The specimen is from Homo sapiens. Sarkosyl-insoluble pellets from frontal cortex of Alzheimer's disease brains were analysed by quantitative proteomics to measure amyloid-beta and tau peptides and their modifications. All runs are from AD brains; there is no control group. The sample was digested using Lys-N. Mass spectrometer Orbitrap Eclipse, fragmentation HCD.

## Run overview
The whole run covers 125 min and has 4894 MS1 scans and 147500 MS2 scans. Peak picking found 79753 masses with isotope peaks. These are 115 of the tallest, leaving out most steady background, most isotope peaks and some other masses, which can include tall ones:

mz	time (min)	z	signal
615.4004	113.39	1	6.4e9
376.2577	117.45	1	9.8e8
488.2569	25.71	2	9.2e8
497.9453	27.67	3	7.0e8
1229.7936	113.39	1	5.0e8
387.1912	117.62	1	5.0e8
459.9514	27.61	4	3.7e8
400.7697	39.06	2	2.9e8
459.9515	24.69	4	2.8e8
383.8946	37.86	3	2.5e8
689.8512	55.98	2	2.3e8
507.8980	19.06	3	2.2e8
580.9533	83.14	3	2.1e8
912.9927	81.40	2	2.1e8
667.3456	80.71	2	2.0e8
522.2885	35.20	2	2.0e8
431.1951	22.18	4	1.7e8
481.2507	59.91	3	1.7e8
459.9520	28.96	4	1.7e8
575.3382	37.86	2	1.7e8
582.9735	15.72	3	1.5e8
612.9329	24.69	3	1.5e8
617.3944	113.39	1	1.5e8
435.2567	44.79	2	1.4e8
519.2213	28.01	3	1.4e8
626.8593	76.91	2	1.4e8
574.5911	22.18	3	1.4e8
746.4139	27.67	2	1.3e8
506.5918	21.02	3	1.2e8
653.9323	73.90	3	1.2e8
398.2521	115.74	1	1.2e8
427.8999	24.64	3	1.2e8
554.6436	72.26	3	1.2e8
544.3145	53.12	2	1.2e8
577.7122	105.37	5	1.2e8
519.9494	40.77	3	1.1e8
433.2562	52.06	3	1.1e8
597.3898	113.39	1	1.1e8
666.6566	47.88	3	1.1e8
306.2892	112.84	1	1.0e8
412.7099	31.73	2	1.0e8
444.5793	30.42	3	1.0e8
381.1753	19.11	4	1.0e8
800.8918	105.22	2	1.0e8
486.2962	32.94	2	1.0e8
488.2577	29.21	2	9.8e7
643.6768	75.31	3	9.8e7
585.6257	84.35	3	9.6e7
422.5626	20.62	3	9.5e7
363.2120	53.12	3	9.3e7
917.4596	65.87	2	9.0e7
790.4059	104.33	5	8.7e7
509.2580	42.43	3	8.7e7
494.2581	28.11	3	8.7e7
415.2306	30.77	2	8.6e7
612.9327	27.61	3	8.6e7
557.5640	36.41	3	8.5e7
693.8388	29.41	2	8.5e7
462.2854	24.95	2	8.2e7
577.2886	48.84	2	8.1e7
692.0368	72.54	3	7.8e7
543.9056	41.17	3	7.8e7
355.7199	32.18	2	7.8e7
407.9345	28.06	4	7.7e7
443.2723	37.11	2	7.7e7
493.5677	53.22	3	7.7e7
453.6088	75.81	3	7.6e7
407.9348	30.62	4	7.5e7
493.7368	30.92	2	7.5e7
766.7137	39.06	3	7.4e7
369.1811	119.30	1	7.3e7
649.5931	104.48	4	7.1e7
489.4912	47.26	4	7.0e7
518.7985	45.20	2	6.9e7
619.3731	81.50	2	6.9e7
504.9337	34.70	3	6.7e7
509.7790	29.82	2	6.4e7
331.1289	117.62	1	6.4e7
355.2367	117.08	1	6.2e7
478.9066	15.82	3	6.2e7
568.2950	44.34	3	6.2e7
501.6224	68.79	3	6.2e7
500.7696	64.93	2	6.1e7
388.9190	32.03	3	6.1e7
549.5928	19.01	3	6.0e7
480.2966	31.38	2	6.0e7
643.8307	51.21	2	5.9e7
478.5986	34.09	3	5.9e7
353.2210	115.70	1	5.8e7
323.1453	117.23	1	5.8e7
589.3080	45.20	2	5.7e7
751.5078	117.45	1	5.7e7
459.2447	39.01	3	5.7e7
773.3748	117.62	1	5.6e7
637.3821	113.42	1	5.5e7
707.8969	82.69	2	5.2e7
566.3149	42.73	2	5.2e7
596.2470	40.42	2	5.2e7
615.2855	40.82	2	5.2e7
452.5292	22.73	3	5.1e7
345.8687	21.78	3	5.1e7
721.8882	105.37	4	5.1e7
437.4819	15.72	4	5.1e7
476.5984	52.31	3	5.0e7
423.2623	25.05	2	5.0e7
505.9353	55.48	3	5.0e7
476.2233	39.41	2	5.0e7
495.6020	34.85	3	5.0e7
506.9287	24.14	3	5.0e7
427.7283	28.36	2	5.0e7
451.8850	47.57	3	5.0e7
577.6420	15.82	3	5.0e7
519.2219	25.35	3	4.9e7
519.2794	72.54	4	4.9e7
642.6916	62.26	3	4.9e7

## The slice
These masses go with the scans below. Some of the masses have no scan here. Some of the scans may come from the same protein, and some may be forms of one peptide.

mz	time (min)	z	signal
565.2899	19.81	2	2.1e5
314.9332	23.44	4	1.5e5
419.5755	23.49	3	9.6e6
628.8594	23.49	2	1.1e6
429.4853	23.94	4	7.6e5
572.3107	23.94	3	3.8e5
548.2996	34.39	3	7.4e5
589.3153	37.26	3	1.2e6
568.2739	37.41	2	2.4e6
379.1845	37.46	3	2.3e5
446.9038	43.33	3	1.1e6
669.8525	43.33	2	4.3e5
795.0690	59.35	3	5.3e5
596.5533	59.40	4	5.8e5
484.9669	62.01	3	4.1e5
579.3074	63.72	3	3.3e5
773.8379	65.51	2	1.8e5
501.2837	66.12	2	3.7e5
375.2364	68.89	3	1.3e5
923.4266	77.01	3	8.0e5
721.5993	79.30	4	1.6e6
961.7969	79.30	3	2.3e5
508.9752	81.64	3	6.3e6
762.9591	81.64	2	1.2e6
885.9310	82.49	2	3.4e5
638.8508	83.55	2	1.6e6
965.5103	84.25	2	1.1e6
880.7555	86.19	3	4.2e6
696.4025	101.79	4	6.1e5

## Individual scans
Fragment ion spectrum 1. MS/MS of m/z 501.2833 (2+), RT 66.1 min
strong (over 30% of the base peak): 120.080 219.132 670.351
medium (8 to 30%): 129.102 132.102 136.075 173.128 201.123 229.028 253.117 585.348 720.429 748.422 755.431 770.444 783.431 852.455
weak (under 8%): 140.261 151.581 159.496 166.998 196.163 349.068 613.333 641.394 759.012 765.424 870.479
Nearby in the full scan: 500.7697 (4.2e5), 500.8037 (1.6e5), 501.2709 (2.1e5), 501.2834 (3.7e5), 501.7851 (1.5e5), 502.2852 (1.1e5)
Fragment matches: 132.102 y1 | 201.123 y2-H2O | 219.132 y2 | 613.333 b7 | 670.351 b8 | 765.424 b9-H2O | 783.431 b9 | 852.455 b10-H2O | 870.479 b10
Assignment: KADAGGLGISI (prob. 90%)
Protein: Alpha-1-syntrophin (SNTA1, Q13424)

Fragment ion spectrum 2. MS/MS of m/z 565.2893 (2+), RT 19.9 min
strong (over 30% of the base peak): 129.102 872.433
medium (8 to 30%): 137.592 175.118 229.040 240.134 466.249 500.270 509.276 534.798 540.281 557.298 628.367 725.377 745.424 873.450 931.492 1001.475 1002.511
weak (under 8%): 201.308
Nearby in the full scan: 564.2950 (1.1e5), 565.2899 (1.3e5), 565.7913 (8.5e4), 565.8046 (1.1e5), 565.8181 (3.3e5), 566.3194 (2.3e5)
Fragment matches: 175.118 y1 | 240.134 b2-H2O | 540.281 y4 | 872.433 y7 | 1001.475 y8
Assignment: KEFNAEVHR (prob. 99%)
Protein: Large ribosomal subunit protein uL18 (RPL5, P46777)

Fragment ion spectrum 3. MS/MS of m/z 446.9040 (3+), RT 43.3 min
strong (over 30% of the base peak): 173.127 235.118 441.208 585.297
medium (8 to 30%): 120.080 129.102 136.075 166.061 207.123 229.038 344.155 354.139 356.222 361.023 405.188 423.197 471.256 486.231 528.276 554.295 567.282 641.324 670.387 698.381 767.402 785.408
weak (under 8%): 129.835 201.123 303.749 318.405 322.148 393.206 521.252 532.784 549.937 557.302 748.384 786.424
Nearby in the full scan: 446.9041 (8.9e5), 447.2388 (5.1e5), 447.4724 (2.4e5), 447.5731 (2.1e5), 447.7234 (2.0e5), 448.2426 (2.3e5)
Fragment matches: 120.080 b3-H2O(2+) | 173.127 internal-LS-CO | 201.123 internal-LS | 207.123 internal-PH-CO | 235.118 internal-PH | 322.148 internal-PHS | 344.155 y3 | 393.206 b9(2+) | 423.197 y4-H2O | 441.208 y4 | 471.256 b5 | 528.276 b6 | 554.295 y5 | 557.302 a7 | 567.282 b7-H2O | 585.297 b7 | 641.324 y6 | 670.387 a8 | 698.381 b8 | 767.402 b9-H2O | 785.408 b9
Assignment: KGAVDGGLSIPHST (prob. 99%)
Protein: Large ribosomal subunit protein uL18 (RPL5, P46777)

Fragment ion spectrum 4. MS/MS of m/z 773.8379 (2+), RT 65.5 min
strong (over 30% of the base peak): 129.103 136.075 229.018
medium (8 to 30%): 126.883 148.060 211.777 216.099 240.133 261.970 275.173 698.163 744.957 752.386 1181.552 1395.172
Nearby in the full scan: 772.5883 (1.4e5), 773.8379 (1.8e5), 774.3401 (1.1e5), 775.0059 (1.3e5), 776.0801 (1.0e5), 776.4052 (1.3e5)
Fragment matches: 148.060 y1 | 752.386 b6 | 1181.552 b11
Assignment: KTDFFIGGEEGM[Oxidation]AE (prob. 60%)
Protein: Nuclear migration protein nudC (NUDC, Q9Y266), if the peptide is right

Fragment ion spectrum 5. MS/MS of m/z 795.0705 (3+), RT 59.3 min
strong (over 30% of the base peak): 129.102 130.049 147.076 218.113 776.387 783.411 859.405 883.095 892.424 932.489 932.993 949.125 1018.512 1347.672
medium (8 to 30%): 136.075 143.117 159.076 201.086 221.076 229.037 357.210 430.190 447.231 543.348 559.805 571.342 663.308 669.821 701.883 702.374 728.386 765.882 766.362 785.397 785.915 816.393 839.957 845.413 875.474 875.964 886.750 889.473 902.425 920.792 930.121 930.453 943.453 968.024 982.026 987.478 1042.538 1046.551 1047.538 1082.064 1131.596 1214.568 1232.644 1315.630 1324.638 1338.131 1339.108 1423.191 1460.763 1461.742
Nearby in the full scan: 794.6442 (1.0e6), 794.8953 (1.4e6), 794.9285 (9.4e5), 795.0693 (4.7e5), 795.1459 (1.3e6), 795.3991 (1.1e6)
Fragment matches: 136.075 imm. Y | 221.076 y2 | 559.805 b9(2+) | 571.342 b4-NH3 | 701.883 b12(2+) | 783.411 b13(2+) | 839.957 b14(2+) | 875.474 b15(2+) | 932.489 b16(2+) | 932.993 b16(2+) iso1 | 982.026 b17(2+) | 1046.551 b18(2+) | 1082.064 b19(2+)
Assignment: KRRFVSQTN[Deamidated]GNLYIANVEASD (prob. 85%)
Protein: Contactin-1 (CNTN1, Q12860)

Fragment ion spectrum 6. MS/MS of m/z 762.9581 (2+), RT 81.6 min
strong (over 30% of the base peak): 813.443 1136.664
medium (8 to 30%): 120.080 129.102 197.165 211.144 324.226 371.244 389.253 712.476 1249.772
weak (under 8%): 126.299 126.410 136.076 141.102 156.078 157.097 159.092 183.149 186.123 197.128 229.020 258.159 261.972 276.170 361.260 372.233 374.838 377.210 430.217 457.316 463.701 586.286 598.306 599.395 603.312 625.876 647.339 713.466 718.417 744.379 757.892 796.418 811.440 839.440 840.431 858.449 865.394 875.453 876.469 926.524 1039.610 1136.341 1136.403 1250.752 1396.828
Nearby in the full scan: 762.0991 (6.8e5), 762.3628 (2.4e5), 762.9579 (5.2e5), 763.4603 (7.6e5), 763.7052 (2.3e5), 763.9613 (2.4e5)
Fragment matches: 120.080 imm. F | 183.149 internal-IP-CO | 211.144 internal-IP | 258.159 b2-H2O | 276.170 b2 | 324.226 internal-IPL | 361.260 a3 | 371.244 b3-H2O | 372.233 b3-NH3 | 377.210 y3 | 389.253 b3 | 586.286 y5-NH3 | 599.395 b5 | 603.312 y5 | 712.476 b6 | 796.418 y7-NH3 | 813.443 y7 | 926.524 y8 | 1039.610 y9 | 1136.664 y10 | 1249.772 y11 | 1396.828 y12
Assignment: KFIPLIPIPERTT (prob. 99%)
Protein: Contactin-1 (CNTN1, Q12860)

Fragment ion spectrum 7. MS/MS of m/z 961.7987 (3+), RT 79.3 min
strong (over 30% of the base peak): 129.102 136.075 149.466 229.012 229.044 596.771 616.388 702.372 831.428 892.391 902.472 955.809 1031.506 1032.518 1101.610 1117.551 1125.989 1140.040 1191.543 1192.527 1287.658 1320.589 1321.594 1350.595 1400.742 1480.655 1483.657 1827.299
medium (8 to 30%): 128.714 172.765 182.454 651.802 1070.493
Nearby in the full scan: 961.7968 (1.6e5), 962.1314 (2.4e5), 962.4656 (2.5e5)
Fragment matches: 136.075 imm. Y | 616.388 b5 | 651.802 y11-H2O(2+) | 831.428 y7 | 902.472 y8 | 955.809 p-H2O(3+) | 1031.506 y9 | 1032.518 y9 iso1 | 1070.493 y18(2+) | 1101.610 b9 | 1125.989 y19-NH3(2+) | 1191.543 y10 | 1287.658 b11 | 1320.589 y11 | 1321.594 y22(2+) | 1400.742 b12 | 1483.657 y12
Assignment: KIFNIQLEDEGIYEC[Carbamidomethyl]EAENIRGKD (prob. 90%)
Protein: Contactin-1 (CNTN1, Q12860)

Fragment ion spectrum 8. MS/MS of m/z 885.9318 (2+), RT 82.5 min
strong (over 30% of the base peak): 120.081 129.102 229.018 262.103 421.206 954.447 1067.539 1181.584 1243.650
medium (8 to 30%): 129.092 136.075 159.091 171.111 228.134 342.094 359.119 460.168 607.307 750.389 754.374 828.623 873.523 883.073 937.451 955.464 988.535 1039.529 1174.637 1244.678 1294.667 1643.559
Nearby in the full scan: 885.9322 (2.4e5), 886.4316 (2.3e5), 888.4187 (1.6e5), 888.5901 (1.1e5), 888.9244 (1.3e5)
Fragment matches: 120.081 imm. F | 136.075 imm. Y | 262.103 y2 | 359.119 y3-NH3 | 460.168 y4-NH3 | 607.307 b5 | 754.374 b6 | 954.447 b8 | 1067.539 b9 | 1181.584 b10 | 1294.667 b11
Assignment: KYSEVFEAINITNNE (prob. 99%)
Protein: Casein kinase II subunit alpha (CSNK2A1, P68400) (or a close relative)

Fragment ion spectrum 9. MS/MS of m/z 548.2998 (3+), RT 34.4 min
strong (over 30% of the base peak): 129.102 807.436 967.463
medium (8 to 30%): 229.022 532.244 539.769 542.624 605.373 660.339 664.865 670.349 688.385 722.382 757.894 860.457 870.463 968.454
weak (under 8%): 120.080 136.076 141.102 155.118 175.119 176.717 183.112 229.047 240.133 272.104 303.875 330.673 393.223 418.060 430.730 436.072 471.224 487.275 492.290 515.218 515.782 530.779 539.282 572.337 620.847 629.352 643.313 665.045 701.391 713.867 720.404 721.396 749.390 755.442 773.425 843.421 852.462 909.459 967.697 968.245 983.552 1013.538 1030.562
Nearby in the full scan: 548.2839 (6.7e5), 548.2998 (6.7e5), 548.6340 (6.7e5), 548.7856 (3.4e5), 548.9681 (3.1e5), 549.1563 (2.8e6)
Relative to scan 1, this peptide measures about 641.33 Da heavier. The peaks in common include that scan's b8 and b10. Moved by the same mass: scan 1's y1 to 773.425 (y7 here), y2 to 860.457 (y8 here).
Fragment matches: 183.112 b2-NH3 | 330.673 y6(2+) | 430.730 y8(2+) | 487.275 y9(2+) | 515.218 y5-NH3 | 515.782 y10(2+) | 532.244 y5 | 542.624 p-NH3(3+) | 629.352 y13(2+) | 643.313 y6-NH3 | 660.339 y6 | 664.865 y14(2+) | 670.349 b8 | 713.867 y15-NH3(2+) | 722.382 y15(2+) | 749.390 y16-NH3(2+) | 757.894 y16(2+) | 773.425 y7 | 843.421 y8-NH3 | 852.462 b10-H2O | 860.457 y8 | 870.463 b10 | 983.552 b11 | 1013.538 y10-NH3 | 1030.562 y10
Assignment: KADAGGLGISIKGGREN (prob. 99%)
Protein: Alpha-1-syntrophin (SNTA1, Q13424)
Likely co-fragmented peptide: KC[Carbamidomethyl]SDIVFAR [z=2] - 175.119 y1 | 393.223 y3 | 492.290 y4 | 605.373 y5 | 720.404 y6 | 807.436 y7 | 967.463 y8

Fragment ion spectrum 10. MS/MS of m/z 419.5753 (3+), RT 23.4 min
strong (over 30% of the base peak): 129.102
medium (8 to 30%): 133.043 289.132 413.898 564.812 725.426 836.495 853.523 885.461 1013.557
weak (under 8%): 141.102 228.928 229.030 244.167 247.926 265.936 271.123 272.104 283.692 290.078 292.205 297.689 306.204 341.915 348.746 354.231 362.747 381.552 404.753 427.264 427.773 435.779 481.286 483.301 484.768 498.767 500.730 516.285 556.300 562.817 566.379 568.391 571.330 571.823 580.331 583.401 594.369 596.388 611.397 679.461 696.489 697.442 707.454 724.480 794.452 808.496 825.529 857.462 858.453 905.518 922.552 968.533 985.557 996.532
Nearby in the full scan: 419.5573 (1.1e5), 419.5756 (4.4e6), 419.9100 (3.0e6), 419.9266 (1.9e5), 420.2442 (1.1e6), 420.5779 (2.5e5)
Fragment matches: 133.043 imm. C(cam) | 244.167 y2 | 297.689 b6-NH3(2+) | 306.204 b6(2+) | 354.231 b7-NH3(2+) | 362.747 b7(2+) | 413.898 p-NH3(3+) | 427.264 b8(2+) | 481.286 b5-NH3 | 498.767 b9-NH3(2+) | 556.300 y10-NH3(2+) | 562.817 b10-NH3(2+) | 564.812 y10(2+) | 571.330 b10(2+) | 583.401 a6 | 594.369 b6-NH3 | 611.397 b6 | 696.489 a7 | 707.454 b7-NH3 | 724.480 b7 | 825.529 a8 | 836.495 b8-NH3 | 853.523 b8 | 985.557 a9 | 996.532 b9-NH3 | 1013.557 b9
Assignment: KGGRVIIEC[Carbamidomethyl]KP (prob. 99%)
Protein: Contactin-1 (CNTN1, Q12860)

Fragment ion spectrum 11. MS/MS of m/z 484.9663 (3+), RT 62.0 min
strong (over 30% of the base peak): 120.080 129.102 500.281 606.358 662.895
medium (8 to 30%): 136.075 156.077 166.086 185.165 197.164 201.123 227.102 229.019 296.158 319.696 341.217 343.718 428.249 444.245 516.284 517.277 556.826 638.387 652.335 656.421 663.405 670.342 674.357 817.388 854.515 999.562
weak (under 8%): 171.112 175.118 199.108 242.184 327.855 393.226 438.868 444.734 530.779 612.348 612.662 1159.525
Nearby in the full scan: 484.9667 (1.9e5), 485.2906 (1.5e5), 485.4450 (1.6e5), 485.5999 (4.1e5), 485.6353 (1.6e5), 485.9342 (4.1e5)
Fragment matches: 175.118 y1 | 242.184 b2 | 343.718 y5(2+) | 500.281 y8(2+) | 556.826 y9(2+) | 606.358 y10(2+) | 662.895 y11(2+) | 999.562 y8
Assignment: KIVIPTDLERLR (prob. 99%)
Protein: Syntaxin-17 (STX17, P56962)
Likely co-fragmented peptide: KESVPEFPLSPPK [z=3] - 341.217 y3 | 428.249 y4 | 444.245 b4 | 638.387 y6 | 670.342 b6

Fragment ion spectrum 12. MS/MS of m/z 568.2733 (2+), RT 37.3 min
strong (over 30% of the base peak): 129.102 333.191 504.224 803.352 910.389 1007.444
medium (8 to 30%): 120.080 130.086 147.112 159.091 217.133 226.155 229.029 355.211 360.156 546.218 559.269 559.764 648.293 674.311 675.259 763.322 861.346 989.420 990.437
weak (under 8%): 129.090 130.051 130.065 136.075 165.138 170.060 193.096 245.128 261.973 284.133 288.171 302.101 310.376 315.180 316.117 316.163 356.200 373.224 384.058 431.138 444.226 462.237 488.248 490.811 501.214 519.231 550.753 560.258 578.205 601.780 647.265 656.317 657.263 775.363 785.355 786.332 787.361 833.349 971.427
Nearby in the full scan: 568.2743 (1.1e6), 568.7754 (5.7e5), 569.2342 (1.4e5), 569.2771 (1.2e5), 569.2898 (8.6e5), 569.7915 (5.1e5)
Fragment matches: 120.080 imm. F | 129.102 y1-H2O | 130.086 y1-NH3 | 147.112 y1 | 159.091 imm. W | 217.133 internal-PF-CO | 226.155 b2 | 245.128 internal-PF | 315.180 y2-H2O | 316.163 y2-NH3 | 333.191 y2 | 355.211 b3-H2O | 356.200 b3-NH3 | 360.156 internal-PFD | 373.224 b3 | 431.138 internal-DGEE | 444.226 y3-H2O | 462.237 y3 | 488.248 b4 | 504.224 y8(2+) | 546.218 internal-PFDGE | 559.269 p-H2O(2+) | 559.764 p-NH3(2+) | 648.293 y5 | 674.311 b6 | 675.259 internal-PFDGEE | 763.322 y6 | 775.363 a7 | 786.332 b7-NH3 | 803.352 b7 | 910.389 y7 | 971.427 b8-H2O | 989.420 b8 | 1007.444 y8
Assignment: KPFDGEEWK (prob. 99%)
Protein: Contactin-1 (CNTN1, Q12860)

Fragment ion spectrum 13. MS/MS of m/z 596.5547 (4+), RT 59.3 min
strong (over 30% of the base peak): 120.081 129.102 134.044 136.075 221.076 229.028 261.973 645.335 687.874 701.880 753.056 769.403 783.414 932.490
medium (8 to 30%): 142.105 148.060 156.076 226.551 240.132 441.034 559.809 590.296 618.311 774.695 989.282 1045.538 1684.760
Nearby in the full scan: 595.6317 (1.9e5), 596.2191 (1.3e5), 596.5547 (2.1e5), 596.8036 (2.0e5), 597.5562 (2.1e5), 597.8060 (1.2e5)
Same neutral mass as scan 5, at another charge and at about the same time. The peaks in common include that scan's b9(2+), b12(2+), b13(2+), b16(2+) and y2.
Fragment matches: 120.081 imm. F | 134.044 y1 | 136.075 imm. Y | 221.076 y2 | 559.809 b9(2+) | 645.335 b11(2+) | 701.880 b12(2+) | 783.414 b13(2+) | 932.490 b16(2+)
Assignment: KRRFVSQTN[Deamidated]GNLYIANVEASD (prob. 80%)
Protein: Contactin-1 (CNTN1, Q12860), if the peptide is right

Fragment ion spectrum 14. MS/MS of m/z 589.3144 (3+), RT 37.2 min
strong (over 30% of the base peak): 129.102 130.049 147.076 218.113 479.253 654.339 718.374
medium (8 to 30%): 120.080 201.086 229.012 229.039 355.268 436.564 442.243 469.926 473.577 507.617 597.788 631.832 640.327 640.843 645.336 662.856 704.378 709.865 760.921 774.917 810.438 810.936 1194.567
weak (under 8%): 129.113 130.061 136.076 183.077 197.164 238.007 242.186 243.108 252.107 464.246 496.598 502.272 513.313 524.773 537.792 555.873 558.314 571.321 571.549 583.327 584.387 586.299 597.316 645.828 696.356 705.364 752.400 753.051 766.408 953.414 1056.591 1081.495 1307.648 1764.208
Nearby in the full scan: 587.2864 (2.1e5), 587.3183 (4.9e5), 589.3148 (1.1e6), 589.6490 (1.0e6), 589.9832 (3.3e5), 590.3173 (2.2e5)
Fragment matches: 120.080 imm. F | 130.049 y1-NH3 | 147.076 y1 | 201.086 y2-NH3 | 218.113 y2 | 242.186 b2 | 243.108 internal-NQ | 252.107 internal-HN | 355.268 b3 | 584.387 b5 | 597.316 b10(2+) | 645.336 b11-H2O(2+) | 645.828 b11-NH3(2+) | 654.339 b11(2+) | 709.865 b12-NH3(2+) | 718.374 b12(2+) | 766.408 b13-NH3(2+) | 774.917 b13(2+) | 810.438 b14(2+) | 810.936 b14(2+) iso1 | 1056.591 b9
Assignment: KLITQTFSHHNQLAQ (prob. 99%)
Protein: Nuclear migration protein nudC (NUDC, Q9Y266)

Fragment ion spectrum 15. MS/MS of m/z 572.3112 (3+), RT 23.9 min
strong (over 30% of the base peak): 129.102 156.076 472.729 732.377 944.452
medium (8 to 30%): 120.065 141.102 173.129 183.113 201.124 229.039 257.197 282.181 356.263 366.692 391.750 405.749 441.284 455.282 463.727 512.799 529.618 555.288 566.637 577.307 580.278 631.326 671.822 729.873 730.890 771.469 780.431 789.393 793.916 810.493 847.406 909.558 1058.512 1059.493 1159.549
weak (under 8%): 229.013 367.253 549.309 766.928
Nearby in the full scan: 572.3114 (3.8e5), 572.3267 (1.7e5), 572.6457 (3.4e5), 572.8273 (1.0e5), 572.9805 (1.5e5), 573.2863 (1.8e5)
Fragment matches: 129.102 b2(2+) | 156.076 y1 | 173.129 internal-VT-CO | 183.113 internal-VT-H2O | 201.124 internal-VT | 257.197 b2 | 356.263 b3 | 366.692 y6(2+) | 463.727 y8-H2O(2+) | 472.729 y8(2+) | 566.637 p-NH3(3+) | 580.278 y10(2+) | 631.326 y5 | 671.822 y12-NH3(2+) | 729.873 y13(2+) | 730.890 b13(2+) | 732.377 y6 | 771.469 b7 | 780.431 b14(2+) | 793.916 y14(2+) | 847.406 y7 | 944.452 y8 | 1058.512 y9 | 1159.549 y10
Assignment: KKVTVTNPDTGRYVH (prob. 99%)
Protein: Contactin-1 (CNTN1, Q12860)

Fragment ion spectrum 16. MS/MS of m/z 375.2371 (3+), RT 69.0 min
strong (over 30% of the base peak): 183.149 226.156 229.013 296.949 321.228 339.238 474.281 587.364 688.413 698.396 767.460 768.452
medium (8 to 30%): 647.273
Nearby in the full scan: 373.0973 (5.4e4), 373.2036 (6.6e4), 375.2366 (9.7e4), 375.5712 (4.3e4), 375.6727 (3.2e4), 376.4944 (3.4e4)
Fragment matches: 226.156 b2 | 321.228 b3-H2O | 339.238 b3 | 474.281 y3 | 587.364 y4 | 688.413 y5 | 767.460 y6-H2O
Assignment: KPIPTIRWL (prob. 99%)
Protein: Contactin-1 (CNTN1, Q12860)

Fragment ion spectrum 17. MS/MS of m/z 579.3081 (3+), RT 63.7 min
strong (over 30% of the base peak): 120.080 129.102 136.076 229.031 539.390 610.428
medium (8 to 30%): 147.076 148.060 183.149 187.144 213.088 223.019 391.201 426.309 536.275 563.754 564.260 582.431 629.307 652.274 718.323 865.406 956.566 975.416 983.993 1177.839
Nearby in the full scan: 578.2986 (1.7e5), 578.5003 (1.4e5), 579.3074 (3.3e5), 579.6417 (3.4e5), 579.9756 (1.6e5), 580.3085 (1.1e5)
Fragment matches: 120.080 imm. F | 129.102 y1-H2O | 391.201 y3 | 426.309 b4 | 539.390 b5 | 563.754 y9(2+) | 564.260 y9(2+) iso1 | 582.431 a6 | 610.428 b6 | 652.274 y5
Assignment: KILALAPTFEM[Oxidation]NPM[Oxidation]K (prob. 90%)
Protein: Contactin-1 (CNTN1, Q12860)

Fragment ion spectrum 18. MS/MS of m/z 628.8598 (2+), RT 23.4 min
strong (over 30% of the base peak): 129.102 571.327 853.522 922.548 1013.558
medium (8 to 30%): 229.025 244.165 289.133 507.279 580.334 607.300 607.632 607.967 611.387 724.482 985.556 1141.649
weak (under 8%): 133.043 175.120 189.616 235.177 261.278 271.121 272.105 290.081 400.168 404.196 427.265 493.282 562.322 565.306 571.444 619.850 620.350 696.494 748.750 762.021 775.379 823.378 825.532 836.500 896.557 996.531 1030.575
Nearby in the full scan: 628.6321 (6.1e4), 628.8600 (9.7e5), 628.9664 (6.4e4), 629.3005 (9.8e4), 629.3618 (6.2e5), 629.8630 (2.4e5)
The same neutral mass as scan 10, in a different charge state and at about the same time. The peaks in common include scan 10's b7, b8, b8(2+), b9, b10(2+) and y2.
Fragment matches: 133.043 imm. C(cam) | 244.165 y2 | 289.133 internal-C[Carbamidomethyl]K | 290.081 internal-EC[Carbamidomethyl] | 404.196 y3 | 427.265 b8(2+) | 507.279 b9(2+) | 562.322 b10-H2O(2+) | 571.327 b10(2+) | 619.850 p-H2O(2+) | 620.350 p-NH3(2+) | 724.482 b7 | 825.532 a8 | 836.500 b8-NH3 | 853.522 b8 | 985.556 a9 | 996.531 b9-NH3 | 1013.558 b9 | 1141.649 b10
Assignment: KGGRVIIEC[Carbamidomethyl]KP (prob. 99%)
Protein: Contactin-1 (CNTN1, Q12860)

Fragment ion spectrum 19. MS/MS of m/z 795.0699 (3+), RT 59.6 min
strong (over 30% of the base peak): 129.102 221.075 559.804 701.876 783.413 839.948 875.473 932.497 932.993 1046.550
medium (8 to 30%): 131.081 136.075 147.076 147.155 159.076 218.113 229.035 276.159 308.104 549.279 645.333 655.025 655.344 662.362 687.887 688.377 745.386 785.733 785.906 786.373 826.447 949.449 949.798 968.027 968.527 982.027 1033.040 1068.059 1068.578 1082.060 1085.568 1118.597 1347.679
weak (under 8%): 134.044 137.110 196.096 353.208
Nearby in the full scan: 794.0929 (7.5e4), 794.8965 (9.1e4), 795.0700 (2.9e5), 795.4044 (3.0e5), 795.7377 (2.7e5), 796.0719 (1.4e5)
The same precursor as scan 5 and at about the same time. The peaks in common include that scan's b13(2+), b14(2+), b15(2+), b16(2+), b17(2+), b18(2+), b19(2+) and y2.
Fragment matches: 131.081 internal-AS-CO | 134.044 y1 | 136.075 imm. Y | 159.076 internal-AS | 221.075 y2 | 559.804 b9(2+) | 645.333 b11(2+) | 701.876 b12(2+) | 783.413 b13(2+) | 839.948 b14(2+) | 875.473 b15(2+) | 932.497 b16(2+) | 932.993 b16(2+) iso1 | 982.027 b17(2+) | 1046.550 b18(2+) | 1082.060 b19(2+) | 1118.597 b9
Assignment: KRRFVSQTN[Deamidated]GNLYIANVEASD (prob. 95%)
Protein: Contactin-1 (CNTN1, Q12860)

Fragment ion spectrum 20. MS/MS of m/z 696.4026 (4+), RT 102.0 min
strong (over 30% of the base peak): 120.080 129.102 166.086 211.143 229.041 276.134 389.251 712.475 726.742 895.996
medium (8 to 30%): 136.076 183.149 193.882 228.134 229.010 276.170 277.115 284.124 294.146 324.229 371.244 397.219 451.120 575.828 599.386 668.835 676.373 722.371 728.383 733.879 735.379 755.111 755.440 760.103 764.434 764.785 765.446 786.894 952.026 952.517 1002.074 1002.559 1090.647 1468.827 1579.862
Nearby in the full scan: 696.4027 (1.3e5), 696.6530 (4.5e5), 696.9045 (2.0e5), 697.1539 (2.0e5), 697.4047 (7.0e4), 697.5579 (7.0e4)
Relative to scan 6, this peptide measures about 1257.68 Da heavier. The peaks in common include that scan's b2, b3, b5 and b6.
Fragment matches: 120.080 imm. F | 136.076 imm. Y | 166.086 y1 | 276.134 y2-H2O | 276.170 b2 | 277.115 y2-NH3 | 284.124 internal-PAD | 294.146 y2 | 324.229 internal-IPL | 371.244 b3-H2O | 389.251 b3 | 599.386 b5 | 712.475 b6 | 726.742 b19(3+) | 764.434 b20(3+)
Assignment: KFIPLIPIPERTTKPYPADIVVQF (prob. 90%)
Protein: Contactin-1 (CNTN1, Q12860)

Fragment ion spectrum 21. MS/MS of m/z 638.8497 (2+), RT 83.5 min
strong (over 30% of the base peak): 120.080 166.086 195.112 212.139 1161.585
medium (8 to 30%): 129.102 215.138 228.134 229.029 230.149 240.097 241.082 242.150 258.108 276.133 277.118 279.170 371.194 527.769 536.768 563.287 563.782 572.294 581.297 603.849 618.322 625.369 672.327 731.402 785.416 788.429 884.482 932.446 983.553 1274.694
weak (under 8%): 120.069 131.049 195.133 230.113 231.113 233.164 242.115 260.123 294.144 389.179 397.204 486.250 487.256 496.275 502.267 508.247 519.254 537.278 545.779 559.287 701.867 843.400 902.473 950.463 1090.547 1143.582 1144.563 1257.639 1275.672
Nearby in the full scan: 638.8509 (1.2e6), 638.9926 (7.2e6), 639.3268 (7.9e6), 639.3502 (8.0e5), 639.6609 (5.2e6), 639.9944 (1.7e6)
Fragment matches: 120.080 imm. F | 166.086 y1 | 276.133 y2-H2O | 277.118 y2-NH3 | 294.144 y2 | 397.204 internal-PADI | 496.275 internal-PADIV | 672.327 b6 | 785.416 b7 | 884.482 b8 | 983.553 b9
Assignment: KPYPADIVVQF (prob. 99%)
Protein: Contactin-1 (CNTN1, Q12860)

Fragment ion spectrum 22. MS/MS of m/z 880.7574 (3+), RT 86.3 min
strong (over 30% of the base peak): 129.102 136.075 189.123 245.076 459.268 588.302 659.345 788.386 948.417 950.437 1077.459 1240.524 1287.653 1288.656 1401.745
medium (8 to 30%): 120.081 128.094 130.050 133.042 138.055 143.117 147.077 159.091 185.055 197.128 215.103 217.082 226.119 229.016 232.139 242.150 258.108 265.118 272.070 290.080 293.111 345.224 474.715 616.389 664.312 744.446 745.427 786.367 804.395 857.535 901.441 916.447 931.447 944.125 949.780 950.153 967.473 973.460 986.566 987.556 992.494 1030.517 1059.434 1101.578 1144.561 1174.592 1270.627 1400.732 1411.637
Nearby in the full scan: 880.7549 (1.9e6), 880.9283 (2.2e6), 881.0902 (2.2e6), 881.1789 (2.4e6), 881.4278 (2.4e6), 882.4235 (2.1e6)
Relative to scan 7, this peptide measures about 243.12 Da lighter. The peaks in common include scan 7's b5, b11 and b12. Shifted by that mass: scan 7's y7 to 588.302 (y5 here), y8 to 659.345 (y6 here), y9 to 788.386 (y7 here), y10 to 948.417 (y8 here), y11 to 1077.459 (y9 here).
Fragment matches: 120.081 imm. F | 133.042 imm. C(cam) | 136.075 imm. Y | 217.082 internal-ED-CO | 232.139 y2 | 242.150 internal-IQ | 245.076 internal-ED | 265.118 internal-YE-CO | 272.070 internal-EC[Carbamidomethyl]-H2O | 290.080 internal-EC[Carbamidomethyl] | 293.111 internal-YE | 345.224 y3 | 459.268 y4 | 474.715 y8(2+) | 588.302 y5 | 616.389 b5 | 659.345 y6 | 744.446 b6 | 788.386 y7 | 948.417 y8 | 986.566 b8 | 1059.434 y9-H2O | 1077.459 y9 | 1101.578 b9 | 1240.524 y10 | 1270.627 b11-NH3 | 1287.653 b11 | 1288.656 b11 iso1 | 1400.732 b12 | 1401.745 b12 iso1
Assignment: KIFNIQLEDEGIYEC[Carbamidomethyl]EAENIRG (prob. 99%)
Protein: Contactin-1 (CNTN1, Q12860)

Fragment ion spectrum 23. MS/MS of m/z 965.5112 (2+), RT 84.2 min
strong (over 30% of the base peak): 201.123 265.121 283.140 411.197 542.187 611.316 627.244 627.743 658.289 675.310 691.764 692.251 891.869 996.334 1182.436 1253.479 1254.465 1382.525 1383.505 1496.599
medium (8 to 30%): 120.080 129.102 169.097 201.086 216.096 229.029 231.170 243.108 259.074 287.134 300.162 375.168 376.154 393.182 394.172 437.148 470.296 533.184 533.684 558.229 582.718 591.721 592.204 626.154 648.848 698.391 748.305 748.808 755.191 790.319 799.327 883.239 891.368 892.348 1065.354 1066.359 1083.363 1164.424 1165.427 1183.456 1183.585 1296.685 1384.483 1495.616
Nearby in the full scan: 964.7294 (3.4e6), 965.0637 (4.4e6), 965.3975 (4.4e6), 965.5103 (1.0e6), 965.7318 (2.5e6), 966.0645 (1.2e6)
Fragment matches: 231.170 y2 | 470.296 b4 | 648.848 b12(2+) | 698.391 b6 | 1183.585 b11 | 1296.685 b12
Assignment: KVLEPMPSTAEISTSGAVL (prob. 90%)
Protein: Contactin-1 (CNTN1, Q12860)

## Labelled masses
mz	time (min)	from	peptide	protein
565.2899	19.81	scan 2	KEFNAEVHR	RPL5
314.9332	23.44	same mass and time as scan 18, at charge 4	KGGRVIIEC[Carbamidomethyl]KP	CNTN1
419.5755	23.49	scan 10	KGGRVIIEC[Carbamidomethyl]KP	CNTN1
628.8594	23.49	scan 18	KGGRVIIEC[Carbamidomethyl]KP	CNTN1
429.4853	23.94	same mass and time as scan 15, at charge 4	KKVTVTNPDTGRYVH	CNTN1
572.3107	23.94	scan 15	KKVTVTNPDTGRYVH	CNTN1
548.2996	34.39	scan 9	KADAGGLGISIKGGREN	SNTA1
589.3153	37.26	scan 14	KLITQTFSHHNQLAQ	NUDC
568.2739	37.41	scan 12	KPFDGEEWK	CNTN1
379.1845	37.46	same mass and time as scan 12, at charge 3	KPFDGEEWK	CNTN1
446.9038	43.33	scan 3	KGAVDGGLSIPHST	RPL5
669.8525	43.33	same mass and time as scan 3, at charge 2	KGAVDGGLSIPHST	RPL5
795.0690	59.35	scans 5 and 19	KRRFVSQTN[Deamidated]GNLYIANVEASD	CNTN1
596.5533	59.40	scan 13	KRRFVSQTN[Deamidated]GNLYIANVEASD (uncertain)	CNTN1, if the peptide is right
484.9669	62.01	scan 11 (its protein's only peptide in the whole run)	KIVIPTDLERLR	STX17 (rests on one peptide)
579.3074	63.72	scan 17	KILALAPTFEM[Oxidation]NPM[Oxidation]K	CNTN1
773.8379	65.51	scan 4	KTDFFIGGEEGM[Oxidation]AE (uncertain)	NUDC, if the peptide is right
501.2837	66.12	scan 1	KADAGGLGISI	SNTA1
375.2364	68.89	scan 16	KPIPTIRWL	CNTN1
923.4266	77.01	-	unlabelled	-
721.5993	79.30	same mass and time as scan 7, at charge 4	KIFNIQLEDEGIYEC[Carbamidomethyl]EAENIRGKD	CNTN1
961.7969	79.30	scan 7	KIFNIQLEDEGIYEC[Carbamidomethyl]EAENIRGKD	CNTN1
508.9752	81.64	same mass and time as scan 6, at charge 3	KFIPLIPIPERTT	CNTN1
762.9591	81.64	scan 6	KFIPLIPIPERTT	CNTN1
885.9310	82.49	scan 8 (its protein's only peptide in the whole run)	KYSEVFEAINITNNE	CSNK2A1 (or a close relative) (rests on one peptide)
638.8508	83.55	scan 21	KPYPADIVVQF	CNTN1
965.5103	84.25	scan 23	KVLEPMPSTAEISTSGAVL	CNTN1
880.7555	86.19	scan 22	KIFNIQLEDEGIYEC[Carbamidomethyl]EAENIRG	CNTN1
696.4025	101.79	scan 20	KFIPLIPIPERTTKPYPADIVVQF	CNTN1

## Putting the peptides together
- Scans 1 and 9: 2 peptides of Alpha-1-syntrophin (SNTA1, Q13424). These scans cover residues 92-108 of its 505 residues.
- Scans 2 and 3: 2 peptides of Large ribosomal subunit protein uL18 (RPL5, P46777). These scans cover residues 164-177 and 188-196 of its 297 residues.
- Scans 5, 6, 7, 10, 12, 15, 16, 17, 18, 19, 20, 21, 22 and 23: 12 peptides of Contactin-1 (CNTN1, Q12860). These scans cover residues 185-205, 225-248, 277-319, 357-365, 407-421, 428-438 and 747-769 of its 1018 residues. Scan 13 may belong here too.